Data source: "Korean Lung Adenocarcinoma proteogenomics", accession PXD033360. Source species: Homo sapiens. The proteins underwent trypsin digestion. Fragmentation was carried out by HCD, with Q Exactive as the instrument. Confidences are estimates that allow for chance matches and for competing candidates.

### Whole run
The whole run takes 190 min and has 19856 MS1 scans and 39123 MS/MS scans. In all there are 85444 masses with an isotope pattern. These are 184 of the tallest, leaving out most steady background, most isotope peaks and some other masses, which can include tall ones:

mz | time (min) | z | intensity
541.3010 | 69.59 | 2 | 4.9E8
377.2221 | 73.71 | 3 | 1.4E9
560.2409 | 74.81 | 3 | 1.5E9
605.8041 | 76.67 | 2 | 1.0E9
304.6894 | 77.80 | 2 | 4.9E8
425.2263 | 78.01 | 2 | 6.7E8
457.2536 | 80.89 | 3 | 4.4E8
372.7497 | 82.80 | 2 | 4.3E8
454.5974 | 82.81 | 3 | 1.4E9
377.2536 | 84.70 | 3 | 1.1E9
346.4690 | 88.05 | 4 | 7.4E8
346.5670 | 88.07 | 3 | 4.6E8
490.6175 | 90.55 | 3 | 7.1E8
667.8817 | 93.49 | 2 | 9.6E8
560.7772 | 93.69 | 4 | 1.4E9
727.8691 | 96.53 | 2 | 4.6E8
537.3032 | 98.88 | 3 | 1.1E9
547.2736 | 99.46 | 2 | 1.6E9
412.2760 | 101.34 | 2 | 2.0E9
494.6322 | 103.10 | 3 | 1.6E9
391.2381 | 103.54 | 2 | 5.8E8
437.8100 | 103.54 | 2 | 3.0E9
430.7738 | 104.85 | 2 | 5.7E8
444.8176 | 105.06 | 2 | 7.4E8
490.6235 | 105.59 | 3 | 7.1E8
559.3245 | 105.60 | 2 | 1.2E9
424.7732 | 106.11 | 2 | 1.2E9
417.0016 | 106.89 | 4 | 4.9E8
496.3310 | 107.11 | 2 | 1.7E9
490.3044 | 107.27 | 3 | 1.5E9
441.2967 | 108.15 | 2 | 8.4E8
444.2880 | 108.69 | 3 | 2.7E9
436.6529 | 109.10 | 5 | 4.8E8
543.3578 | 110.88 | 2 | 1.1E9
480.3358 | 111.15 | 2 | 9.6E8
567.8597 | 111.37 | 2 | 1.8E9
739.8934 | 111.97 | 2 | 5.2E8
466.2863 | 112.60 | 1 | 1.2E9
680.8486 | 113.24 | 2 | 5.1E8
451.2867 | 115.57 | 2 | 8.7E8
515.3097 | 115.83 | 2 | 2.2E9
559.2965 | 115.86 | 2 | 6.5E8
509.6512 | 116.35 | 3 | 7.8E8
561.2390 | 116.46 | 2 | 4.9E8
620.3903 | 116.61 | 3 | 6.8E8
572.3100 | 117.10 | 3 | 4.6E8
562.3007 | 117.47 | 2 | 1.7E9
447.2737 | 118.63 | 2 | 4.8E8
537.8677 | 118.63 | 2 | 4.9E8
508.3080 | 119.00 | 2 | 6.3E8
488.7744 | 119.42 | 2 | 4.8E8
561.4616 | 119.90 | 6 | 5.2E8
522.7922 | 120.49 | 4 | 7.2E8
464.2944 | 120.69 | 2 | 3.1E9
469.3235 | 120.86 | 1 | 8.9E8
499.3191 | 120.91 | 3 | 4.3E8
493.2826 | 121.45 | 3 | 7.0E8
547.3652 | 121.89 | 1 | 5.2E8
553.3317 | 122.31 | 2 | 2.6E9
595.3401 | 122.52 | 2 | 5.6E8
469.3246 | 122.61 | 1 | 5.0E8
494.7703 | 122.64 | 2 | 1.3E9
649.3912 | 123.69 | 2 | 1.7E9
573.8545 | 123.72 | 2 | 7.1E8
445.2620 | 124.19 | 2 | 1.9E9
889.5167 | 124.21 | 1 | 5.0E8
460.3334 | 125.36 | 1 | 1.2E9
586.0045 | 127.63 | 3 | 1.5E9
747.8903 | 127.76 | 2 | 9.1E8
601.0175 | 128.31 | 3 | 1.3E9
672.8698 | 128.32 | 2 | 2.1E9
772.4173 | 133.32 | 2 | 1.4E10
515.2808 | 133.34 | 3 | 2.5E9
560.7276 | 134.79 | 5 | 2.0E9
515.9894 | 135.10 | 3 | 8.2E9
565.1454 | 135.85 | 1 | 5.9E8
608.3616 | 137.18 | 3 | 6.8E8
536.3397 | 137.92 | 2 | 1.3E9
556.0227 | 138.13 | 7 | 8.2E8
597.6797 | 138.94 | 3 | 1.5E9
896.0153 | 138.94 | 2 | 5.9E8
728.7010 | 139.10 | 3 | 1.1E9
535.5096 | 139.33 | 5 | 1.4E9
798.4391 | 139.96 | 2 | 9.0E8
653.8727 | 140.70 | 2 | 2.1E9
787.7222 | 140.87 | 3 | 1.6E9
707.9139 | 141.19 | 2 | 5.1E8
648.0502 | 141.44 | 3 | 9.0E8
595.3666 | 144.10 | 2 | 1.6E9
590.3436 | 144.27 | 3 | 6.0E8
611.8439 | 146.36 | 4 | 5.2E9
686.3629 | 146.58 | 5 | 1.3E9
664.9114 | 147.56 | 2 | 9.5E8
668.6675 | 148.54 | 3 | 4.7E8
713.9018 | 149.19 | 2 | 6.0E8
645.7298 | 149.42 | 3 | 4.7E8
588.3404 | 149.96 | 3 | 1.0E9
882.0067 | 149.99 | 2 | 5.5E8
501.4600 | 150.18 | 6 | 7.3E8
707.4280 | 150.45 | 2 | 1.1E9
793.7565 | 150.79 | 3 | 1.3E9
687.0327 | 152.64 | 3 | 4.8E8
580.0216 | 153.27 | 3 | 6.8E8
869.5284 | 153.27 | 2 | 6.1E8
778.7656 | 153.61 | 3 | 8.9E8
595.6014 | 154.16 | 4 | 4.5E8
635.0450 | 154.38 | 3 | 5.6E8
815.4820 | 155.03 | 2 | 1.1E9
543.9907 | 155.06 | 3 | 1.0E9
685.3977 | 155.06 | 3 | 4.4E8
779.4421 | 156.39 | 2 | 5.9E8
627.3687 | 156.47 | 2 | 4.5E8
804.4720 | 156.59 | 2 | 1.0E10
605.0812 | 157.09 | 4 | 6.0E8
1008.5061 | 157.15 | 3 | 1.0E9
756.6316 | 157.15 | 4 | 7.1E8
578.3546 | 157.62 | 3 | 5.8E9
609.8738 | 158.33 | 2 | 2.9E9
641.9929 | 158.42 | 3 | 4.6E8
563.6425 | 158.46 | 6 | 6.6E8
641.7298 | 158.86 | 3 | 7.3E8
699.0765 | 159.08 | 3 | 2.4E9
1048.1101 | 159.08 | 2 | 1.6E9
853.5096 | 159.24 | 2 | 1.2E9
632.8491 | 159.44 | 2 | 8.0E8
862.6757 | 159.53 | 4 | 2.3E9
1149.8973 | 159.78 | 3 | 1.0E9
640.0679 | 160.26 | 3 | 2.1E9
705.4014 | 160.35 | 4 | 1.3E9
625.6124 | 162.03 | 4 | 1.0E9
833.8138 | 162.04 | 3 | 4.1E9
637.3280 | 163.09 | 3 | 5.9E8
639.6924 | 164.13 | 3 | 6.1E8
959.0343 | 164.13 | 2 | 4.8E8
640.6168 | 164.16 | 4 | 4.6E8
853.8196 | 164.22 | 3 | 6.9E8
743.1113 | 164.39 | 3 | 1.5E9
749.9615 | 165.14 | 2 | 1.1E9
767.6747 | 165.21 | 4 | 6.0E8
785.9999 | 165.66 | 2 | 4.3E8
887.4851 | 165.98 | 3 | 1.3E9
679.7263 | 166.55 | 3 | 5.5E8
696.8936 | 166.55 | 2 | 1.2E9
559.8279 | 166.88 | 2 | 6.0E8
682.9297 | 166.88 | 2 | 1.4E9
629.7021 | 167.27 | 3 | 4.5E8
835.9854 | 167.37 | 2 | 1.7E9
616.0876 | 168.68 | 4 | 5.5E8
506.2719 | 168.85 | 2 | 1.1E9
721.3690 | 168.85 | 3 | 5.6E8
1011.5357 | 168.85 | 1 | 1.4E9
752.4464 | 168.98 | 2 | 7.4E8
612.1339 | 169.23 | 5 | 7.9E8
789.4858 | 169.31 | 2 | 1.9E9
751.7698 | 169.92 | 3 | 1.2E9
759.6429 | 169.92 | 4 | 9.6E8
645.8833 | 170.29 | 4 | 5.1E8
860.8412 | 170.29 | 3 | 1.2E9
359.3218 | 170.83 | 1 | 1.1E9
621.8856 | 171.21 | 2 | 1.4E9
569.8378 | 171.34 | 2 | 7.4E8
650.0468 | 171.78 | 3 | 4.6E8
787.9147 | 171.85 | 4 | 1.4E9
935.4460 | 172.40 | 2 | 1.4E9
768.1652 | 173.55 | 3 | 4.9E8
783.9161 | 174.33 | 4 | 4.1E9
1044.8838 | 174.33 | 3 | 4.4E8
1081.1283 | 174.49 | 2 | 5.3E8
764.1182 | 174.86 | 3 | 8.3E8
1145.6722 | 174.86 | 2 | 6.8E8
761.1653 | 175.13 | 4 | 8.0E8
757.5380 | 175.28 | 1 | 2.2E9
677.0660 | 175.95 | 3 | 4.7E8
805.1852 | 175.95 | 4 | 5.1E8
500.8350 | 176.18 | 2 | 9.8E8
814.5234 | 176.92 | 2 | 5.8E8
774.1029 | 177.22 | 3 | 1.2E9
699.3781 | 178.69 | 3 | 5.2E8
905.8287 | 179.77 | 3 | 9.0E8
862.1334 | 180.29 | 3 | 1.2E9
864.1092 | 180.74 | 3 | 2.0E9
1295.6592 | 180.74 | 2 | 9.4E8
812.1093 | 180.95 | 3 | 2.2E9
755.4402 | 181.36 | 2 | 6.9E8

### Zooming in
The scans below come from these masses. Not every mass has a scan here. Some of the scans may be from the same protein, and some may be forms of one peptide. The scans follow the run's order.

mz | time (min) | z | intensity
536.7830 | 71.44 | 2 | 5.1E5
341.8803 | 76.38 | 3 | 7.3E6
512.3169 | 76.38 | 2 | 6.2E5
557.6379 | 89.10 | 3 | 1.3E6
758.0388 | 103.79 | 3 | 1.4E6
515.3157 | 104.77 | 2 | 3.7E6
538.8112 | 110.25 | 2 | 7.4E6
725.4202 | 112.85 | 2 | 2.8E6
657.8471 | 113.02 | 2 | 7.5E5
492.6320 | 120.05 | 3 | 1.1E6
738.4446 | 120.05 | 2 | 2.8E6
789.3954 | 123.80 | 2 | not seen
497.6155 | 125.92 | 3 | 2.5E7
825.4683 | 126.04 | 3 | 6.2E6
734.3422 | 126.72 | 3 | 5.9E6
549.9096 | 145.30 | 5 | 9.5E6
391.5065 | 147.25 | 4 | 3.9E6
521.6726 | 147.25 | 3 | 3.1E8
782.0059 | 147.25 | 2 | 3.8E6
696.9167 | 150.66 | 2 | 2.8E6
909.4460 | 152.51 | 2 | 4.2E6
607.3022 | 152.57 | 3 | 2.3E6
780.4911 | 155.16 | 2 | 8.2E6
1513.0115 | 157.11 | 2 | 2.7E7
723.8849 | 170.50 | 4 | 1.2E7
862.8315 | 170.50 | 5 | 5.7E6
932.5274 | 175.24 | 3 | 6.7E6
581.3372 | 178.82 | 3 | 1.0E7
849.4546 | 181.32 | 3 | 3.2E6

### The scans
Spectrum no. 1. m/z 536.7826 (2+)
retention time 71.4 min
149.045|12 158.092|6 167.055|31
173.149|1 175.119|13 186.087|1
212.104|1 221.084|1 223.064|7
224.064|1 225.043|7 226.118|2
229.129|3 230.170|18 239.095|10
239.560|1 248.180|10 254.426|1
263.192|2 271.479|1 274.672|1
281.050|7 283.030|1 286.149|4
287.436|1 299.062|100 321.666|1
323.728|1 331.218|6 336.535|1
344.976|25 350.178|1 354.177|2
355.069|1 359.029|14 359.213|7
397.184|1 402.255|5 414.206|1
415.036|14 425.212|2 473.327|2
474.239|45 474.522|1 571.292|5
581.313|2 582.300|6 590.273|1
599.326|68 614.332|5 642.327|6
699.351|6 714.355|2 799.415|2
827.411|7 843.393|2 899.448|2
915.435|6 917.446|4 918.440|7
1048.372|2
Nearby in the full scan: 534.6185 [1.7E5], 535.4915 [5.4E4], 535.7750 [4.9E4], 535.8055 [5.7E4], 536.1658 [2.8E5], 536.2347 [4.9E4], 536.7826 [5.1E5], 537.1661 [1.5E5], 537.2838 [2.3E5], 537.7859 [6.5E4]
Top hit: (tmt)-EDPAGQAR
Probability: 99%
Also possible: none
Protein: Intraflagellar transport protein 43 homolog (IFT43, Q96FT9)
Interpreted peaks:
175.12  y1
599.33  y6
714.36  y7
359.21  b1
474.24  b2
571.29  b3
642.33  b4
699.35  b5
827.41  b6
158.09  y1-NH3
229.13  y2-NH3
414.21  y4-NH3
582.30  y6-NH3
331.22  a1
614.33  a4
799.42  a6
226.12  internal PAG
354.18  internal PAGQ
425.21  internal PAGQA
230.17  whole tag

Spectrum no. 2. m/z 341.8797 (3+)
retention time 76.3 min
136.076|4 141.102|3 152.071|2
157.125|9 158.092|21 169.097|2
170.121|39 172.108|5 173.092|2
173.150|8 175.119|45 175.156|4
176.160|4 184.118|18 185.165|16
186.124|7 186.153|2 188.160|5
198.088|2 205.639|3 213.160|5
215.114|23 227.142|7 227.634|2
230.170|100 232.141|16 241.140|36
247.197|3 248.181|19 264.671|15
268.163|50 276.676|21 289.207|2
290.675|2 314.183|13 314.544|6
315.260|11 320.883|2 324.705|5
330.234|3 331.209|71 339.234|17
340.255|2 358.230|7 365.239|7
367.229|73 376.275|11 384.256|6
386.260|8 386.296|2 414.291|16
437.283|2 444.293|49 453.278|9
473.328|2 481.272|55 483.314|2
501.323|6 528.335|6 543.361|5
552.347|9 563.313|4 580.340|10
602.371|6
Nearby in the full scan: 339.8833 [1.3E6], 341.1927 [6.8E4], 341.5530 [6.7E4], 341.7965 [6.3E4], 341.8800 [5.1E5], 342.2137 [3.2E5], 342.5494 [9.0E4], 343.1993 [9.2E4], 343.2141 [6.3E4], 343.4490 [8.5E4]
Top hit: (tmt)-HNVIVGR
Probability: 99%
Also possible: none
Protein: Structural maintenance of chromosomes protein 3 (SMC3, Q9UQE7)
Interpreted peaks:
175.12  y1
232.14  y2
331.21  y3
444.29  y4
543.36  y5
367.23  b1
184.12  b1^2
481.27  b2
241.14  b2^2
580.34  b3
290.68  b3^2
158.09  y1-NH3
215.11  y2-NH3
314.18  y3-NH3
563.31  b3-NH3
339.23  a1
453.28  a2
552.35  a3
185.17  internal VI-CO
213.16  internal VI
230.17  whole tag

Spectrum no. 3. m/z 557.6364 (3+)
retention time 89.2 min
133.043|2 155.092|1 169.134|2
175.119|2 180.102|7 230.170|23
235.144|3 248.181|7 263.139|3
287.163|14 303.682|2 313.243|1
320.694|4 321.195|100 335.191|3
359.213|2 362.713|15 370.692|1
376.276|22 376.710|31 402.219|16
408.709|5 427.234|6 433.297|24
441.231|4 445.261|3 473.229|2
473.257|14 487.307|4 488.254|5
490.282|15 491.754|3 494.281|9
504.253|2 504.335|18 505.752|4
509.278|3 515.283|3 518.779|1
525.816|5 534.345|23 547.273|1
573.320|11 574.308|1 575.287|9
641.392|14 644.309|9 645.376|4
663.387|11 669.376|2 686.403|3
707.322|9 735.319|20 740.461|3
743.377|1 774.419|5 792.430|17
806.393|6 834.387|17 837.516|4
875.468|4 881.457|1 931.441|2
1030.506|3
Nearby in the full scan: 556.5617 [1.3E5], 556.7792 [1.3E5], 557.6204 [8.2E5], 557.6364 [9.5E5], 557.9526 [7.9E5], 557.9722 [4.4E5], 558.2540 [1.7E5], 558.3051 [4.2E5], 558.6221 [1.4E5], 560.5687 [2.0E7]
Top hit: (tmt)-EESC(cam)VPVHQK(tmt)
Probability: 99%
Also possible: none
Protein: A-kinase anchor protein 1, mitochondrial (AKAP1, Q92667)
Interpreted peaks:
376.28  y1
504.34  y2
641.39  y3
740.46  y4
837.52  y5
359.21  b1
488.25  b2
575.29  b3
735.32  b4
834.39  b5
931.44  b6
1030.51  b7
487.31  y2-NH3
707.32  a4
806.39  a5
133.04  Imm-C(cam)
230.17  whole tag

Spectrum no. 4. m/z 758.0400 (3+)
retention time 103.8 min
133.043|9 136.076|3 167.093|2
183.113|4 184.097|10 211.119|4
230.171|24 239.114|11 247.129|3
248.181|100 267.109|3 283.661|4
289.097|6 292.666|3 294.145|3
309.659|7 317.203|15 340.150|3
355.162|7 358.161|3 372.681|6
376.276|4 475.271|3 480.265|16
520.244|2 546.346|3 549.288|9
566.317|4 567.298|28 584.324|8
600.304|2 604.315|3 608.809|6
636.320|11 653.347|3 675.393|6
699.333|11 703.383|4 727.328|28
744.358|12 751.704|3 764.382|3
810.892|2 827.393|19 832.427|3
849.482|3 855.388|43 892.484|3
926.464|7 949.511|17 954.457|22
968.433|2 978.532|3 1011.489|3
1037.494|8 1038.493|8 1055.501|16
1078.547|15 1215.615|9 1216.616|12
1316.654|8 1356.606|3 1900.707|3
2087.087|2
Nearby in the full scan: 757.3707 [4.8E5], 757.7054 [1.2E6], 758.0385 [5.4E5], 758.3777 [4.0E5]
Top hit: not identified

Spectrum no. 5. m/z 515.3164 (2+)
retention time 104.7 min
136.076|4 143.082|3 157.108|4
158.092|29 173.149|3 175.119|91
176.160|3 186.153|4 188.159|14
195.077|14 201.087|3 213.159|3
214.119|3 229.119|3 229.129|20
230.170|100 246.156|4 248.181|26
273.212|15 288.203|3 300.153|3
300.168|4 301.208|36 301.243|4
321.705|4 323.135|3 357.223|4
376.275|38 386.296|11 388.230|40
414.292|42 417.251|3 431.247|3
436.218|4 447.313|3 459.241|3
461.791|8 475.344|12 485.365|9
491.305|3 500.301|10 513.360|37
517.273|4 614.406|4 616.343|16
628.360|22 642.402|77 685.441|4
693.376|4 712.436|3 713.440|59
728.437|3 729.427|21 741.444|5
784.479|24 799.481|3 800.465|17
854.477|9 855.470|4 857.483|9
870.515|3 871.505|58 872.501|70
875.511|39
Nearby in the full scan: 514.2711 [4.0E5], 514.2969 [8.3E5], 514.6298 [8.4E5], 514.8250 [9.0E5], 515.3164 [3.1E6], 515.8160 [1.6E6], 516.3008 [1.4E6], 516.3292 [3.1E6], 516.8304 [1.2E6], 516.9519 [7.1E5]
Top hit: (tmt)-ALVEAAAR
Probability: 99%
Also possible: none
Protein: Phospholipid-transporting ATPase IF (ATP11B, Q9Y2G3)
Interpreted peaks:
175.12  y1
246.16  y2
388.23  y4
517.27  y5
616.34  y6
729.43  y7
301.21  b1
414.29  b2
513.36  b3
642.40  b4
713.44  b5
784.48  b6
157.11  y1-H2O
158.09  y1-NH3
229.13  y2-NH3
300.17  y3-NH3
273.21  a1
386.30  a2
485.37  a3
614.41  a4
685.44  a5
143.08  internal AA
201.09  internal EA
213.16  internal LV
214.12  internal AAA
229.12  internal VE
230.17  whole tag

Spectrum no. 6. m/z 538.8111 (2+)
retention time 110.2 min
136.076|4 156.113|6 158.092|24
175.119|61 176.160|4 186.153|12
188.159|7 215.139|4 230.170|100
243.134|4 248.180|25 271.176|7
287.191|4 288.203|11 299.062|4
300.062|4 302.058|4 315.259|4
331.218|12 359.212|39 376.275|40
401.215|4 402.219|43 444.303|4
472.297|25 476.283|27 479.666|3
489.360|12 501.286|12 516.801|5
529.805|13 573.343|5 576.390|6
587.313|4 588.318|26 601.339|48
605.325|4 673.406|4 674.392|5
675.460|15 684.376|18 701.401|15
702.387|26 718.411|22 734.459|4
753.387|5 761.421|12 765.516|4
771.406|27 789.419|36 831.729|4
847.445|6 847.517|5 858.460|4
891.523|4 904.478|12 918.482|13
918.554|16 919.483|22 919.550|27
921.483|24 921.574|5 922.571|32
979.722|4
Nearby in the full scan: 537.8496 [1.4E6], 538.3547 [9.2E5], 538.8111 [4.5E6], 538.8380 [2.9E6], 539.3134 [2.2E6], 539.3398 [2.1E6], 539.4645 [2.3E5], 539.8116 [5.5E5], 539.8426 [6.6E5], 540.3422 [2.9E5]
Top hit: (tmt)-ELETSLR
Probability: 99%
Also possible: none
Protein: Formin-like protein 1 (FMNL1, O95466)
Interpreted peaks:
175.12  y1
288.20  y2
476.28  y4
605.33  y5
718.41  y6
359.21  b1
472.30  b2
601.34  b3
702.39  b4
789.42  b5
158.09  y1-NH3
271.18  y2-NH3
587.31  y5-H2O
684.38  b4-H2O
771.41  b5-H2O
331.22  a1
444.30  a2
573.34  a3
674.39  a4
761.42  a5
529.81  precursor-H2O^2
215.14  internal LE-CO
243.13  internal LE
230.17  whole tag

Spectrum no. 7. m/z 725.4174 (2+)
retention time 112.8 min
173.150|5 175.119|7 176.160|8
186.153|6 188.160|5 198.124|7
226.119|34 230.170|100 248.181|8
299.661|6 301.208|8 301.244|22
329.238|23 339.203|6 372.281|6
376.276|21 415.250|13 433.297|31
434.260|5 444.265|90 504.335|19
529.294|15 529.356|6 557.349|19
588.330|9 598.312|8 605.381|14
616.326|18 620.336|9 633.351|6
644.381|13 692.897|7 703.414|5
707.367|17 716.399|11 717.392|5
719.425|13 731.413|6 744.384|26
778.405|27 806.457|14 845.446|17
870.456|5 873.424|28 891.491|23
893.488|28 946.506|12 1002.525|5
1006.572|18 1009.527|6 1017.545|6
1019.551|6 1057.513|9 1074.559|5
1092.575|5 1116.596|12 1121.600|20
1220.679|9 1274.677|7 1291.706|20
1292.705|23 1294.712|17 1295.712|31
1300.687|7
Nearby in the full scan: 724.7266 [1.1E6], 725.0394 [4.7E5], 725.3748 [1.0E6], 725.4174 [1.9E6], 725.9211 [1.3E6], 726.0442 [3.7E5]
Top hit: (tmt)-VDISSNTAGK(tmt)
Probability: 99%
Also possible: none
Protein: Neutral alpha-glucosidase AB (GANAB, Q14697)
Interpreted peaks:
376.28  y1
433.30  y2
504.34  y3
605.38  y4
719.43  y5
806.46  y6
893.49  y7
1006.57  y8
1121.60  y9
329.24  b1
444.27  b2
557.35  b3
644.38  b4
731.41  b5
946.51  b7
1017.55  b8
1074.56  b9
301.24  a1
529.36  a3
703.41  a5
230.17  whole tag

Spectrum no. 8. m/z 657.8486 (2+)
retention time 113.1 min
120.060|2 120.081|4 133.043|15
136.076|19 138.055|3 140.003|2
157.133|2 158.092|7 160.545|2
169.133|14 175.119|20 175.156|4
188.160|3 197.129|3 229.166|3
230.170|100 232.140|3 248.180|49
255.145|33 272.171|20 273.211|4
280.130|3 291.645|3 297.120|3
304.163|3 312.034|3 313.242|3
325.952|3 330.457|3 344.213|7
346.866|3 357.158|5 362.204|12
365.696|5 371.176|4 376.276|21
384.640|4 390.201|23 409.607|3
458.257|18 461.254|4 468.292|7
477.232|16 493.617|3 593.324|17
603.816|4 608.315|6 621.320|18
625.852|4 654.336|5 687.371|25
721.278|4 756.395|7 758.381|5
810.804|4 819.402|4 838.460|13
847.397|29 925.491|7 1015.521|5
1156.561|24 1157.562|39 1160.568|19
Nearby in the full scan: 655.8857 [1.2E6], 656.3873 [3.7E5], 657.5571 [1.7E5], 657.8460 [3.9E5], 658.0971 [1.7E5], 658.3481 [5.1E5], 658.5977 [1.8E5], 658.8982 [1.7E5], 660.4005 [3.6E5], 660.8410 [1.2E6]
Top hit: (tmt)-C(cam)SPLC(cam)PVPR
Probability: 99%
Also possible: none
Protein: Inositol-trisphosphate 3-kinase C (ITPKC, Q96DU7)
Interpreted peaks:
175.12  y1
272.17  y2
468.29  y4
838.46  y7
925.49  y8
390.20  b1
477.23  b2
687.37  b4
847.40  b5
158.09  y1-NH3
255.15  y2-NH3
362.20  a1
819.40  a5
357.16  internal C(cam)PV
371.18  internal PLC(cam)
133.04  Imm-C(cam)
230.17  whole tag

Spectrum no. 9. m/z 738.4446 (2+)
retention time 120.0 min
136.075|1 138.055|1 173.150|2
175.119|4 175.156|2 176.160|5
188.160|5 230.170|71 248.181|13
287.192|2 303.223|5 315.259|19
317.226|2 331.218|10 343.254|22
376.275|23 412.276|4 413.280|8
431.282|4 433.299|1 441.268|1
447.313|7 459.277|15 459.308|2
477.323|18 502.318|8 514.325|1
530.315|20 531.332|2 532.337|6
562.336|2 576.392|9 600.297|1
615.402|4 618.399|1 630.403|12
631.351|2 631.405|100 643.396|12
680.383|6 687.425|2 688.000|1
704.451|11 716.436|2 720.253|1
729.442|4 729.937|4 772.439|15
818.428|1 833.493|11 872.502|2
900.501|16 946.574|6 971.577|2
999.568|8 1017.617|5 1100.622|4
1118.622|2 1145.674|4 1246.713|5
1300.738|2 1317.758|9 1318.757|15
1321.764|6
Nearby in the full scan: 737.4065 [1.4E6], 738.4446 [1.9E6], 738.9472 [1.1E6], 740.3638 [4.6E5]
Top hit: (tmt)-TQALEQVTK(tmt)
Probability: 99%
Also possible: none
Protein: Inositol-trisphosphate 3-kinase C (ITPKC, Q96DU7)
Interpreted peaks:
376.28  y1
477.32  y2
576.39  y3
704.45  y4
833.49  y5
946.57  y6
1017.62  y7
1145.67  y8
331.22  b1
459.28  b2
530.32  b3
643.40  b4
772.44  b5
900.50  b6
999.57  b7
1100.62  b8
459.31  y2-H2O
687.43  y4-NH3
441.27  b2-H2O
303.22  a1
431.28  a2
502.32  a3
615.40  a4
872.50  a6
971.58  a7
729.44  precursor-H2O^2
729.94  precursor-NH3^2
230.17  whole tag

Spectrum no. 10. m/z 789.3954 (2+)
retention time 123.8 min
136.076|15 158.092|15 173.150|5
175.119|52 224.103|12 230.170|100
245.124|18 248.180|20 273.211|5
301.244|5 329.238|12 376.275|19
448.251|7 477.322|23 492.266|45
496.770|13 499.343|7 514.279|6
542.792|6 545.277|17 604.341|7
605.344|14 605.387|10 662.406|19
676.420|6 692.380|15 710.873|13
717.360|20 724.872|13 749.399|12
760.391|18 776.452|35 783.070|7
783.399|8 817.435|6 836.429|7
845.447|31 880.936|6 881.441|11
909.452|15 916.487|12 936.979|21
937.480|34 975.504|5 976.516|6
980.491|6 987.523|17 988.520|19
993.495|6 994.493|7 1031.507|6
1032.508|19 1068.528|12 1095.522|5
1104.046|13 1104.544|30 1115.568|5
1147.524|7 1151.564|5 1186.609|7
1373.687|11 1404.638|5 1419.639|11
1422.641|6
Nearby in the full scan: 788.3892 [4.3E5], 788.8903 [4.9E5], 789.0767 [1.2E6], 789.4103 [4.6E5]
Top hit: no confident match

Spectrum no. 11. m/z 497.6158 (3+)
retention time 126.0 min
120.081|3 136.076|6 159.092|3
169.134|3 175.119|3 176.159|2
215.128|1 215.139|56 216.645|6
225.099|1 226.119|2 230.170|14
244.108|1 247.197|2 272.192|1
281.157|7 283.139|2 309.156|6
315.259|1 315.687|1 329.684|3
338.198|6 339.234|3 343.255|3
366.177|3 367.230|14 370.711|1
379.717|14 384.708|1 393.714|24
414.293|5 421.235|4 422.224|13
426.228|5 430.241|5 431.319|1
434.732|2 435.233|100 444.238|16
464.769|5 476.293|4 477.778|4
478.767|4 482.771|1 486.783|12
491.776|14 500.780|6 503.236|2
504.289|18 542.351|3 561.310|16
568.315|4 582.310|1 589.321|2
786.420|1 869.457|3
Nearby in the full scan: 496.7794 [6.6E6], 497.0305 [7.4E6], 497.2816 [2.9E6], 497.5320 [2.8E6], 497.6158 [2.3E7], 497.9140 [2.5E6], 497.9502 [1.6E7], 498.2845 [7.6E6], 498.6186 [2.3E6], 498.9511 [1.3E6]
Top hit: (tmt)-HHGPQTLYLPV
Probability: 99%
Also possible: none
Protein: Neutral alpha-glucosidase AB (GANAB, Q14697)
Interpreted peaks:
215.14  y2
367.23  b1
504.29  b2
561.31  b3
281.16  b3^2
329.68  b4^2
786.42  b5
393.71  b5^2
444.24  b6^2
500.78  b7^2
582.31  b8^2
384.71  b5-H2O^2
869.46  b6-H2O
435.23  b6-H2O^2
491.78  b7-H2O^2
339.23  a1
476.29  a2
226.12  internal PQ
283.14  internal GPQ
136.08  Imm-Y
230.17  whole tag

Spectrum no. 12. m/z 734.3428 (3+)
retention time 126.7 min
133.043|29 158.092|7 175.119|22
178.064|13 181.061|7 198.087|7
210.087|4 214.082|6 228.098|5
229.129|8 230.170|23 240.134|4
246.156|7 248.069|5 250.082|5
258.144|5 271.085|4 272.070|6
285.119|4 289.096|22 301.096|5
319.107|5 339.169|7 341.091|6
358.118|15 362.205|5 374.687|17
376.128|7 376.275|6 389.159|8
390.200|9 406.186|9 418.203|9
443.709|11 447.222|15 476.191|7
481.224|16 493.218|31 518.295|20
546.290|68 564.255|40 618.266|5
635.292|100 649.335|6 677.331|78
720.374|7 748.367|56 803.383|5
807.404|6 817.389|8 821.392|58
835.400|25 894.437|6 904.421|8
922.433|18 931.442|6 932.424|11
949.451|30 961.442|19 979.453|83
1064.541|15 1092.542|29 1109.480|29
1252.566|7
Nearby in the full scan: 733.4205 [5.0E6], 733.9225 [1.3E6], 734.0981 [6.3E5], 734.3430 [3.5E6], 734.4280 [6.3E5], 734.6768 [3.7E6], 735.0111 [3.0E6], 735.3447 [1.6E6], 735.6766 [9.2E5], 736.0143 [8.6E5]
Top hit: (tmt)-C(cam)GVMASSGLC(cam)QSVAASC(cam)AR
Probability: 99%
Also possible: none
Protein: Microfibrillar-associated protein 2 (MFAP2, P55001)
Interpreted peaks:
175.12  y1
246.16  y2
406.19  y3
493.22  y4
564.26  y5
635.29  y6
821.39  y8
949.45  y9
1109.48  y10
390.20  b1
447.22  b2
546.29  b3
677.33  b4
748.37  b5
835.40  b6
922.43  b7
979.45  b8
1092.54  b9
1252.57  b10
158.09  y1-NH3
229.13  y2-NH3
389.16  y3-NH3
476.19  y4-NH3
618.27  y6-NH3
803.38  y8-H2O
931.44  y9-H2O
932.42  y9-NH3
817.39  b6-H2O
904.42  b7-H2O
961.44  b8-H2O
362.21  a1
518.30  a3
649.34  a4
720.37  a5
807.40  a6
894.44  a7
1064.54  a9
240.13  internal SGL-H2O
248.07  internal SC(cam)
258.14  internal SGL
289.10  internal C(cam)Q
301.10  internal ASC(cam)-H2O
319.11  internal ASC(cam)
358.12  internal C(cam)QS-H2O
376.13  internal C(cam)QS
133.04  Imm-C(cam)
230.17  whole tag

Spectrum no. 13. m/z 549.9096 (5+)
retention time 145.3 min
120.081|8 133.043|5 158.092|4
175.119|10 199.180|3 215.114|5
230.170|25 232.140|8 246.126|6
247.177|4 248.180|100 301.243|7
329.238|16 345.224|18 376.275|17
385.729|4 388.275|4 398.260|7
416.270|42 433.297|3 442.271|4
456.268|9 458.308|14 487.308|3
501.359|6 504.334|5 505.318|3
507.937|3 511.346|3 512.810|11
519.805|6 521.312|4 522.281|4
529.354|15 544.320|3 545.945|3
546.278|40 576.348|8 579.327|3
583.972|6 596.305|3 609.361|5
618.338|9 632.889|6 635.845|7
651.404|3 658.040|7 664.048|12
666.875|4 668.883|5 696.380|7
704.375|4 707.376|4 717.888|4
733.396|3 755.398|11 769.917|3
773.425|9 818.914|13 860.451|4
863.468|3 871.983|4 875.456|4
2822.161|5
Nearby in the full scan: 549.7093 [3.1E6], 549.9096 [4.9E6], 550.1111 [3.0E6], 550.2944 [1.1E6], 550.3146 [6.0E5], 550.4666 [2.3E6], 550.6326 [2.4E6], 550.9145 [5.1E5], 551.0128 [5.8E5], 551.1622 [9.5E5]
Top hit: (tmt)-REPWLLPSQHNDIIRDALGQR with an M+2 precursor
Probability: 85%
Also possible: other, probability 15%
Protein: Neutral alpha-glucosidase AB (GANAB, Q14697)
Interpreted peaks:
175.12  y1
544.32  y5
521.31  y9^2
635.85  y11^2
704.38  y12^2
860.45  y15^2
456.27  b5^2
512.81  b6^2
668.88  b9^2
158.09  y1-NH3
230.17  whole tag

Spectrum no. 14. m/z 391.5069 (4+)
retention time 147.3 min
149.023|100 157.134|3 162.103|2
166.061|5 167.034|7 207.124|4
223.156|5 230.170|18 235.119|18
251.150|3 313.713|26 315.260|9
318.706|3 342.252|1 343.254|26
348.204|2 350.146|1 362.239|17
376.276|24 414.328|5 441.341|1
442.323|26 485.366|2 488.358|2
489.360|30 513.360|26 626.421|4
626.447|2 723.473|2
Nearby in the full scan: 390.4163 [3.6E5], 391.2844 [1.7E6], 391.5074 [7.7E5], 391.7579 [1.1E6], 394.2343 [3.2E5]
Top hit: (tmt)-LVAIVDPHIK(tmt)
Probability: 99%
Also possible: none
Protein: Neutral alpha-glucosidase AB (GANAB, Q14697)
Interpreted peaks:
376.28  y1
489.36  y2
626.42  y3
313.71  y3^2
723.47  y4
362.24  y4^2
343.25  b1
442.32  b2
513.36  b3
626.45  b4
315.26  a1
414.33  a2
485.37  a3
207.12  internal PH-CO
223.16  internal HI-CO
235.12  internal PH
251.15  internal HI
348.20  internal PHI
350.15  internal DPH
230.17  whole tag

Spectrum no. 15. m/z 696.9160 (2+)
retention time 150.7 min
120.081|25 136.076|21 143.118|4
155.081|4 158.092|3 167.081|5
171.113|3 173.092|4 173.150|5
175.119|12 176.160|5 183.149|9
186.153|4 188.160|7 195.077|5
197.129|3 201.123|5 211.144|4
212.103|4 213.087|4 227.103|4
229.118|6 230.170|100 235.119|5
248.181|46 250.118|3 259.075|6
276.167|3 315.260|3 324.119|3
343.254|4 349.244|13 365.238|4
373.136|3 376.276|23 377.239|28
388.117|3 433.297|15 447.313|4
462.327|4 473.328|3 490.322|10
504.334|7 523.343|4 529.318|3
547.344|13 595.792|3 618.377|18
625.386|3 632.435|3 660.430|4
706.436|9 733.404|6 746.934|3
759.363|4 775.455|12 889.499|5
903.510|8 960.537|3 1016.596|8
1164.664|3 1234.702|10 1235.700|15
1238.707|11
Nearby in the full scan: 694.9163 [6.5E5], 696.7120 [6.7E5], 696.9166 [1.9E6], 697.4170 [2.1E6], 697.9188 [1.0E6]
Top hit: (tmt)-FLGLDNAGK(tmt)
Probability: 99%
Also possible: none
Protein: Small COPII coat GTPase SAR1B (SAR1B, Q9Y6B6) (or a close relative)
Interpreted peaks:
376.28  y1
433.30  y2
504.33  y3
618.38  y4
733.40  y5
903.51  y7
1016.60  y8
377.24  b1
490.32  b2
547.34  b3
660.43  b4
775.46  b5
889.50  b6
960.54  b7
349.24  a1
462.33  a2
632.44  a4
120.08  Imm-F
230.17  whole tag

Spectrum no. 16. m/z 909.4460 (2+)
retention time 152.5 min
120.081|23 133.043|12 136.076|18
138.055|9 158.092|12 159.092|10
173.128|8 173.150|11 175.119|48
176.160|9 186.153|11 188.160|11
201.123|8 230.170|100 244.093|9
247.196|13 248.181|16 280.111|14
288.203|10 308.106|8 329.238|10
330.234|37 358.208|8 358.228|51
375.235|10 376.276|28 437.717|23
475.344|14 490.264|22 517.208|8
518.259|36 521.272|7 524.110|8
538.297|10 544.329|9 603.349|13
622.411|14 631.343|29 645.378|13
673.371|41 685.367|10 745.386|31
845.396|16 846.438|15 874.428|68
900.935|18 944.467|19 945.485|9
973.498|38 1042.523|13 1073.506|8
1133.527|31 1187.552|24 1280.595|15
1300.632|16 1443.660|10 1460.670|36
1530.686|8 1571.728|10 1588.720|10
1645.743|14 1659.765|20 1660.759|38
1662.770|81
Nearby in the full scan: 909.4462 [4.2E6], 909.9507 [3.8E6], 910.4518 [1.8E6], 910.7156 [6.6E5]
Top hit: (tmt)-QC(cam)LNEVC(cam)FYSLR
Probability: 99%
Also possible: none
Protein: Microfibrillar-associated protein 2 (MFAP2, P55001)
Interpreted peaks:
175.12  y1
288.20  y2
375.24  y3
538.30  y4
685.37  y5
845.40  y6
944.47  y7
1073.51  y8
1187.55  y9
1300.63  y10
1460.67  y11
358.23  b1
518.26  b2
631.34  b3
745.39  b4
874.43  b5
973.50  b6
1133.53  b7
1280.60  b8
1443.66  b9
1530.69  b10
158.09  y1-NH3
358.21  y3-NH3
521.27  y4-NH3
330.23  a1
490.26  a2
603.35  a3
846.44  a5
900.94  precursor-NH3^2
173.13  internal SL-CO
201.12  internal SL
244.09  internal NE
280.11  internal C(cam)F-CO
308.11  internal C(cam)F
517.21  internal C(cam)LNE
120.08  Imm-F
133.04  Imm-C(cam)
136.08  Imm-Y
230.17  whole tag

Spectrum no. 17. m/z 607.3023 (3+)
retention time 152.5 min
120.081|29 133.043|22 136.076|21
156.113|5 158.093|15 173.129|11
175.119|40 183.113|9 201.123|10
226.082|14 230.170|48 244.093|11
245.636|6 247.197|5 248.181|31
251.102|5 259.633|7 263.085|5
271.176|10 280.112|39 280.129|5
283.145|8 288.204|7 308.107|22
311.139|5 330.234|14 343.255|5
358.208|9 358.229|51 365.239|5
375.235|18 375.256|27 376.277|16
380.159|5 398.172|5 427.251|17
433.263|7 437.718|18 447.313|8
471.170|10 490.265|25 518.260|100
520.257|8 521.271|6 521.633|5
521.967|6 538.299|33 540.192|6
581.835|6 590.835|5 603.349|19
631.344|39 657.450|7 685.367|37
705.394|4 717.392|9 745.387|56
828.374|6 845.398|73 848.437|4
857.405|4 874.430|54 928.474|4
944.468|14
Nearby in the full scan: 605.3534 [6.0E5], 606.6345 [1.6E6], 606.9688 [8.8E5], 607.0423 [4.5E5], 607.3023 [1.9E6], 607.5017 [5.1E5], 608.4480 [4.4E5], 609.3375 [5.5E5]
Top hit: (tmt)-QC(cam)LNEVC(cam)FYSLR with an M+2 precursor
Probability: 99%
Also possible: none
Protein: Microfibrillar-associated protein 2 (MFAP2, P55001)
Interpreted peaks:
175.12  y1
288.20  y2
375.24  y3
538.30  y4
685.37  y5
845.40  y6
944.47  y7
358.23  b1
518.26  b2
631.34  b3
745.39  b4
874.43  b5
158.09  y1-NH3
271.18  y2-NH3
358.21  y3-NH3
521.27  y4-NH3
828.37  y6-NH3
857.41  b5-NH3
330.23  a1
490.27  a2
603.35  a3
717.39  a4
173.13  internal SL-CO
183.11  internal SL-H2O
201.12  internal SL
226.08  internal NE-H2O
244.09  internal NE
251.10  internal YS
280.11  internal C(cam)F-CO
283.15  internal FY-CO
308.11  internal C(cam)F
311.14  internal FY
380.16  internal FYS-H2O
398.17  internal FYS
471.17  internal C(cam)FY
120.08  Imm-F
133.04  Imm-C(cam)
136.08  Imm-Y
230.17  whole tag

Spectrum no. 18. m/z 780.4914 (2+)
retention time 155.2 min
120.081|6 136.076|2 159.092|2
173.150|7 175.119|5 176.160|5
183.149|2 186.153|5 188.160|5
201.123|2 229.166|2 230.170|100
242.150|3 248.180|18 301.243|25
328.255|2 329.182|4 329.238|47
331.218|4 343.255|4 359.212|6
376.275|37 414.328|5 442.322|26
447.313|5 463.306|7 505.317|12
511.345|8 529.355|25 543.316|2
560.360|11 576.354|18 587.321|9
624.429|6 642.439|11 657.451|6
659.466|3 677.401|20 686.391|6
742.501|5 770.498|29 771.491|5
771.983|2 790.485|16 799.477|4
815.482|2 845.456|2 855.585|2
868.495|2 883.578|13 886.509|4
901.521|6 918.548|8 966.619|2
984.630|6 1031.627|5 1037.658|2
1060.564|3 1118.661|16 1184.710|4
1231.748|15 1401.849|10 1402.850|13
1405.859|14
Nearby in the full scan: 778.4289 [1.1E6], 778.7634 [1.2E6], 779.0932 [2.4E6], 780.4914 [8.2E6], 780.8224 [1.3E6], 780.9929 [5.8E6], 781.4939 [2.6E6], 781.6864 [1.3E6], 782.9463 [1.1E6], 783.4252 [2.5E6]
Top hit: (tmt)-VISLQLTAEK(tmt)
Probability: 99%
Also possible: none
Protein: Peroxiredoxin-6 (PRDX6, P30041)
Interpreted peaks:
376.28  y1
505.32  y2
576.35  y3
677.40  y4
790.49  y5
918.55  y6
1031.63  y7
1118.66  y8
1231.75  y9
329.24  b1
442.32  b2
529.36  b3
642.44  b4
770.50  b5
883.58  b6
984.63  b7
1184.71  b9
901.52  y6-NH3
511.35  b3-H2O
624.43  b4-H2O
966.62  b7-H2O
1037.66  b8-H2O
301.24  a1
414.33  a2
742.50  a5
855.59  a6
771.49  precursor-H2O^2
771.98  precursor-NH3^2
201.12  internal IS
242.15  internal LQ
329.18  internal SLQ
230.17  whole tag

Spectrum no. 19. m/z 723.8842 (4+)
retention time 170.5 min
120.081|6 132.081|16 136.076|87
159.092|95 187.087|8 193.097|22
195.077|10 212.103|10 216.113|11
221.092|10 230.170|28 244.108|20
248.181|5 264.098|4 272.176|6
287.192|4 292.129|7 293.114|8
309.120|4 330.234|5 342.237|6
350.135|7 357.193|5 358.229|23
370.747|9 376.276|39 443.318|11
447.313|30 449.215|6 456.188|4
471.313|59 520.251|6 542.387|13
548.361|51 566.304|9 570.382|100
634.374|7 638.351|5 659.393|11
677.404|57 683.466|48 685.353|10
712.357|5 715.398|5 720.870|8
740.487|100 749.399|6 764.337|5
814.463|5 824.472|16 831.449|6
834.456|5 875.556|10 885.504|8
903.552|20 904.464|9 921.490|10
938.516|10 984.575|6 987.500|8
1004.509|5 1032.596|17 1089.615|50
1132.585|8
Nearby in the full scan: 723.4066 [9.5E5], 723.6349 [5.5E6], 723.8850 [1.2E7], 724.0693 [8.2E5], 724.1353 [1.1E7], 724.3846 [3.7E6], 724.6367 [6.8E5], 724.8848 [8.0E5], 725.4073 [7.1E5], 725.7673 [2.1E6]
Top hit: (tmt)-GALVLGYEGWLAGYQM(ox)NFETAK(tmt)
Probability: 90%
Also possible: none
Protein: Non-selective voltage-gated ion channel VDAC1 (VDAC1, P21796)
Interpreted peaks:
376.28  y1
447.31  y2
548.36  y3
677.40  y4
824.47  y5
938.52  y6
287.19  b1
358.23  b2
471.31  b3
570.38  b4
683.47  b5
740.49  b6
903.55  b7
1032.60  b8
1089.62  b9
659.39  y4-H2O
921.49  y6-NH3
330.23  a2
443.32  a3
542.39  a4
875.56  a7
193.10  internal GY-CO
216.11  internal GW-CO
221.09  internal GY
244.11  internal GW
292.13  internal YQ
293.11  internal YE
350.14  internal GYE
357.19  internal GWL
120.08  Imm-F
136.08  Imm-Y
159.09  Imm-W
230.17  whole tag

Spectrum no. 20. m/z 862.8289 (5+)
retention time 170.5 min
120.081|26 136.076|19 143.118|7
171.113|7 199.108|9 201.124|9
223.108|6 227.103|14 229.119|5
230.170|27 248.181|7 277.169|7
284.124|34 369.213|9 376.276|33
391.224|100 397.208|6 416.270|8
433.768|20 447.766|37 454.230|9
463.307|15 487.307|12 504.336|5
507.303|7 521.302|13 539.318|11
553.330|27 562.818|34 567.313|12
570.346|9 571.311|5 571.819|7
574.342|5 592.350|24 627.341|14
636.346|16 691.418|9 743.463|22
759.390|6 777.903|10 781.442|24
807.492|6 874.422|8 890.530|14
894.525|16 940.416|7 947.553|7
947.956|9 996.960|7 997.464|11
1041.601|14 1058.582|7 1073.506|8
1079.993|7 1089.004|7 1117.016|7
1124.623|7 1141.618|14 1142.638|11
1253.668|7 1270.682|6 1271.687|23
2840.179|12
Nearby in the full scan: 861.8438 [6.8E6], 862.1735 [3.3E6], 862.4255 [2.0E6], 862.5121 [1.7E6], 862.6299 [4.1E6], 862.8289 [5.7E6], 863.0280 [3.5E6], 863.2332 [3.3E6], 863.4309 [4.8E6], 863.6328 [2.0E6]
Top hit: (tmt)-VSHIDLFTEPEGLGILSSYFDDTEEM(ox)QGFGVM(ox)QK(tmt)
Probability: 90%
Also possible: none
Protein: Beta/gamma crystallin domain-containing protein 1 (CRYBG1, Q9Y4K1)
Interpreted peaks:
376.28  y1
504.34  y2
416.27  b2
553.33  b3
277.17  b3^2
781.44  b5
391.22  b5^2
894.53  b6
447.77  b6^2
1041.60  b7
521.30  b7^2
1142.64  b8
571.82  b8^2
1271.69  b9
636.35  b9^2
777.90  b12^2
487.31  y2-NH3
743.46  y5-CH4SO
890.53  y6-CH4SO
947.55  y7-CH4SO
1124.62  b8-H2O
562.82  b8-H2O^2
1253.67  b9-H2O
627.34  b9-H2O^2
143.12  internal GL-CO
171.11  internal GL
199.11  internal EP-CO
201.12  internal LS
227.10  internal EP
229.12  internal ID
284.12  internal PEG
397.21  internal PEGL
454.23  internal PEGLG
567.31  internal PEGLGI
120.08  Imm-F
136.08  Imm-Y
230.17  whole tag

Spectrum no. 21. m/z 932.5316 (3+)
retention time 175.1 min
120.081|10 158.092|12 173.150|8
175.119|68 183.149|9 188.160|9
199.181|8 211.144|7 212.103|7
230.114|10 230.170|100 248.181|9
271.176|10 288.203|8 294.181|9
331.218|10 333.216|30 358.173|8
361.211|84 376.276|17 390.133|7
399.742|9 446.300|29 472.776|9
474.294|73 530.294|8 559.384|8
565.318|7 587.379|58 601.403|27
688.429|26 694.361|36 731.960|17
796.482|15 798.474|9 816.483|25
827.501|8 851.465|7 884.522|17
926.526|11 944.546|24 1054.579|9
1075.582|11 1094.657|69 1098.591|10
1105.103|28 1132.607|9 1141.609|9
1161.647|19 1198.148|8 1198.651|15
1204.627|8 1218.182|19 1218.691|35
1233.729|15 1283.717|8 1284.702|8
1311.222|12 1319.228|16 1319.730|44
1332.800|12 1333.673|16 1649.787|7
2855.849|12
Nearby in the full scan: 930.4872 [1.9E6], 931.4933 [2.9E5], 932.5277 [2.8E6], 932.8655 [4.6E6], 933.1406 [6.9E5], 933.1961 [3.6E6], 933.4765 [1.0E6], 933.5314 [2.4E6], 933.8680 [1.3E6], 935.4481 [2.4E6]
Top hit: (tmt)-MIITQQMEEIVRPLGPESLLLR
Probability: 99%
Also possible: none
Protein: Phospholipid-transporting ATPase IF (ATP11B, Q9Y2G3)
Interpreted peaks:
175.12  y1
288.20  y2
601.40  y5
827.50  y7
884.52  y8
1094.66  y10
731.96  y13^2
796.48  y14^2
926.53  y16^2
1054.58  y18^2
1105.10  y19^2
1161.65  y20^2
1218.18  y21^2
361.21  b1
474.29  b2
587.38  b3
688.43  b4
816.48  b5
944.55  b6
1075.58  b7
1204.63  b8
1333.67  b9
851.47  b12^2
1141.61  b18^2
1198.15  b19^2
1311.22  b21^2
158.09  y1-NH3
271.18  y2-NH3
1233.73  y11-NH3
1332.80  y12-NH3
798.47  b5-H2O
1132.61  b18-H2O^2
333.22  a1
446.30  a2
559.38  a3
183.15  internal PL-CO
211.14  internal PL
212.10  internal TQ-H2O
230.11  internal TQ
358.17  internal TQQ
390.13  internal MEE
230.17  whole tag
1198.65  b19^2 isotope
1218.69  y21^2 isotope

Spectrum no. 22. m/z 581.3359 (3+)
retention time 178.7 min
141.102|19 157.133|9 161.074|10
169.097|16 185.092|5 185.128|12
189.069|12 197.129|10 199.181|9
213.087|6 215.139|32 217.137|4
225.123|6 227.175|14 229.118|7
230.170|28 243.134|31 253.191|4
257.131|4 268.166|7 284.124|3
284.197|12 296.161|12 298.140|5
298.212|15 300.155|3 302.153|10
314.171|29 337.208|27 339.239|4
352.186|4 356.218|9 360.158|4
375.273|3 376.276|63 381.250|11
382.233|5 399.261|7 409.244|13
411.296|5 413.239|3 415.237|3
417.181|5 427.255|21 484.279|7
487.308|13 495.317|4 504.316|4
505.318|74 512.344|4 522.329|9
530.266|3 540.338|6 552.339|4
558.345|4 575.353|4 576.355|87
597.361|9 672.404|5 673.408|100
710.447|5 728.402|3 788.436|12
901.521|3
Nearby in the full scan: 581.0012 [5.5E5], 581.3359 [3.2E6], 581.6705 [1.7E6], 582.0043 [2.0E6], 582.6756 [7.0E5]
Top hit: ELAILLGMLDPAEK(tmt)
Probability: 99%
Also possible: none
Protein: Peroxiredoxin-6 (PRDX6, P30041)
Interpreted peaks:
376.28  y1
505.32  y2
576.36  y3
673.41  y4
337.21  y4^2
788.44  y5
901.52  y6
243.13  b2
314.17  b3
427.26  b4
540.34  b5
710.45  b7
487.31  y2-H2O
558.35  y3-H2O
225.12  b2-H2O
296.16  b3-H2O
409.24  b4-H2O
522.33  b5-H2O
215.14  a2
399.26  a4
512.34  a5
141.10  internal PA-CO
157.13  internal LA-CO
161.07  internal GM-CO
169.10  internal PA
185.09  internal DP-CO
185.13  internal LA
189.07  internal GM
199.18  internal IL-CO
213.09  internal DP
227.18  internal IL
229.12  internal LD
284.12  internal DPA
284.20  internal LLG
298.14  internal PAE
298.21  internal LAI
302.15  internal LGM
360.16  internal MLD
411.30  internal LAIL
415.24  internal LLGM
417.18  internal GMLD
230.17  whole tag

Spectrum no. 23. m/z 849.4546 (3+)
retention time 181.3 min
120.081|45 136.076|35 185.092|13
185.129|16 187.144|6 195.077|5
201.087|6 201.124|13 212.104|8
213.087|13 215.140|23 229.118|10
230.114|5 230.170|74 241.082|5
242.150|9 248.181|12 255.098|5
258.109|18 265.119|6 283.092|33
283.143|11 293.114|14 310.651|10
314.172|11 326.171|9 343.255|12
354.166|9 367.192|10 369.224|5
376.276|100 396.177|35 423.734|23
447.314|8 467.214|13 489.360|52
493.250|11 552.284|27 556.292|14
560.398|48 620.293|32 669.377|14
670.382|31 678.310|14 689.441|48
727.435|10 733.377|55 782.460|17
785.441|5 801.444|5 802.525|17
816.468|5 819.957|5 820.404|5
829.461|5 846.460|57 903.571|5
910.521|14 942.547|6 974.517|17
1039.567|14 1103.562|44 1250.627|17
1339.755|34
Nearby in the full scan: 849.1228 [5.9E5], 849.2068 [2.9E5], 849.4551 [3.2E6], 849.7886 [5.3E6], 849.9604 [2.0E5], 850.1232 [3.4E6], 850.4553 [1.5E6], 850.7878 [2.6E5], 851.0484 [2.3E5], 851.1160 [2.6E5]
Top hit: (tmt)-QM(ox)DLLQEFYETTLEALK(tmt)
Probability: 99%
Also possible: none
Protein: COP9 signalosome complex subunit 2 (COPS2, P61201)
Interpreted peaks:
376.28  y1
489.36  y2
560.40  y3
689.44  y4
802.53  y5
903.57  y6
620.29  b3
733.38  b4
846.46  b5
974.52  b6
1103.56  b7
1250.63  b8
556.29  b3-CH4SO
669.38  b4-CH4SO
782.46  b5-CH4SO
910.52  b6-CH4SO
1039.57  b7-CH4SO
185.13  internal AL
187.14  internal TL-CO
201.09  internal EA
201.12  internal DL-CO
215.14  internal TL
229.12  internal DL
230.11  internal QE-CO
242.15  internal LQ
258.11  internal QE
265.12  internal YE-CO
293.11  internal YE
314.17  internal LEA
120.08  Imm-F
136.08  Imm-Y
230.17  whole tag

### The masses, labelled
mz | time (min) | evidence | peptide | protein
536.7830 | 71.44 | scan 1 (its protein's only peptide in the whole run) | (tmt)-EDPAGQAR | IFT43 (rests on one peptide)
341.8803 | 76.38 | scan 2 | (tmt)-HNVIVGR | SMC3
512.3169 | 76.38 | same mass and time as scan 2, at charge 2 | (tmt)-HNVIVGR | SMC3
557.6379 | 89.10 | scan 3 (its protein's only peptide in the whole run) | (tmt)-EESC(cam)VPVHQK(tmt) | AKAP1 (rests on one peptide)
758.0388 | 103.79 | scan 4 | unknown | -
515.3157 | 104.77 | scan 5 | (tmt)-ALVEAAAR | ATP11B
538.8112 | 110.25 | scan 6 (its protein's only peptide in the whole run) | (tmt)-ELETSLR | FMNL1 (rests on one peptide)
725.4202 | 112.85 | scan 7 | (tmt)-VDISSNTAGK(tmt) | GANAB
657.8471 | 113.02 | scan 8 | (tmt)-C(cam)SPLC(cam)PVPR | ITPKC
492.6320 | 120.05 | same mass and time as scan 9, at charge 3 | (tmt)-TQALEQVTK(tmt) | ITPKC
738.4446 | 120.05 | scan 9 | (tmt)-TQALEQVTK(tmt) | ITPKC
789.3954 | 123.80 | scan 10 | unknown | -
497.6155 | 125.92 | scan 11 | (tmt)-HHGPQTLYLPV | GANAB
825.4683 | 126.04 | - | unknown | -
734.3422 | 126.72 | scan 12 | (tmt)-C(cam)GVMASSGLC(cam)QSVAASC(cam)AR | MFAP2
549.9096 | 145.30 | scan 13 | (tmt)-REPWLLPSQHNDIIRDALGQR with an M+2 precursor | GANAB
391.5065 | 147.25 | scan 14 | (tmt)-LVAIVDPHIK(tmt) | GANAB
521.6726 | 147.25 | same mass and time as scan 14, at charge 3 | (tmt)-LVAIVDPHIK(tmt) | GANAB
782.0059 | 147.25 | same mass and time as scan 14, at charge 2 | (tmt)-LVAIVDPHIK(tmt) | GANAB
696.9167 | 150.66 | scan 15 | (tmt)-FLGLDNAGK(tmt) | SAR1B (or a close relative)
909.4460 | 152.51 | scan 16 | (tmt)-QC(cam)LNEVC(cam)FYSLR | MFAP2
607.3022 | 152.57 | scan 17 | (tmt)-QC(cam)LNEVC(cam)FYSLR with an M+2 precursor | MFAP2
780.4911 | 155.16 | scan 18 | (tmt)-VISLQLTAEK(tmt) | PRDX6
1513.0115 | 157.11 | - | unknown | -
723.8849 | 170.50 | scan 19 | (tmt)-GALVLGYEGWLAGYQM(ox)NFETAK(tmt) | VDAC1
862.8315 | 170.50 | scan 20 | (tmt)-VSHIDLFTEPEGLGILSSYFDDTEEM(ox)QGFGVM(ox)QK(tmt) | CRYBG1
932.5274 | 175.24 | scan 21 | (tmt)-MIITQQMEEIVRPLGPESLLLR | ATP11B
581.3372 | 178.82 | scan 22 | ELAILLGMLDPAEK(tmt) | PRDX6
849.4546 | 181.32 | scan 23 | (tmt)-QM(ox)DLLQEFYETTLEALK(tmt) | COPS2

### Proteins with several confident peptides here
- Scans 5 and 21: 2 peptides of Phospholipid-transporting ATPase IF (ATP11B, Q9Y2G3). These scans cover residues 224-245 and 533-540 of its 1177 residues.
- Scans 7, 11, 13 and 14: 4 peptides of Neutral alpha-glucosidase AB (GANAB, Q14697). These scans cover residues 323-332, 463-472, 684-704 and 785-795 of its 944 residues.
- Scans 8 and 9: 2 peptides of Inositol-trisphosphate 3-kinase C (ITPKC, Q96DU7). These scans cover residues 321-329 and 571-579 of its 683 residues.
- Scans 12, 16 and 17: 2 peptides of Microfibrillar-associated protein 2 (MFAP2, P55001). These scans cover residues 116-127 and 160-178 of its 183 residues.
- Scans 18 and 22: 2 peptides of Peroxiredoxin-6 (PRDX6, P30041). These scans cover residues 109-122 and 164-173 of its 224 residues.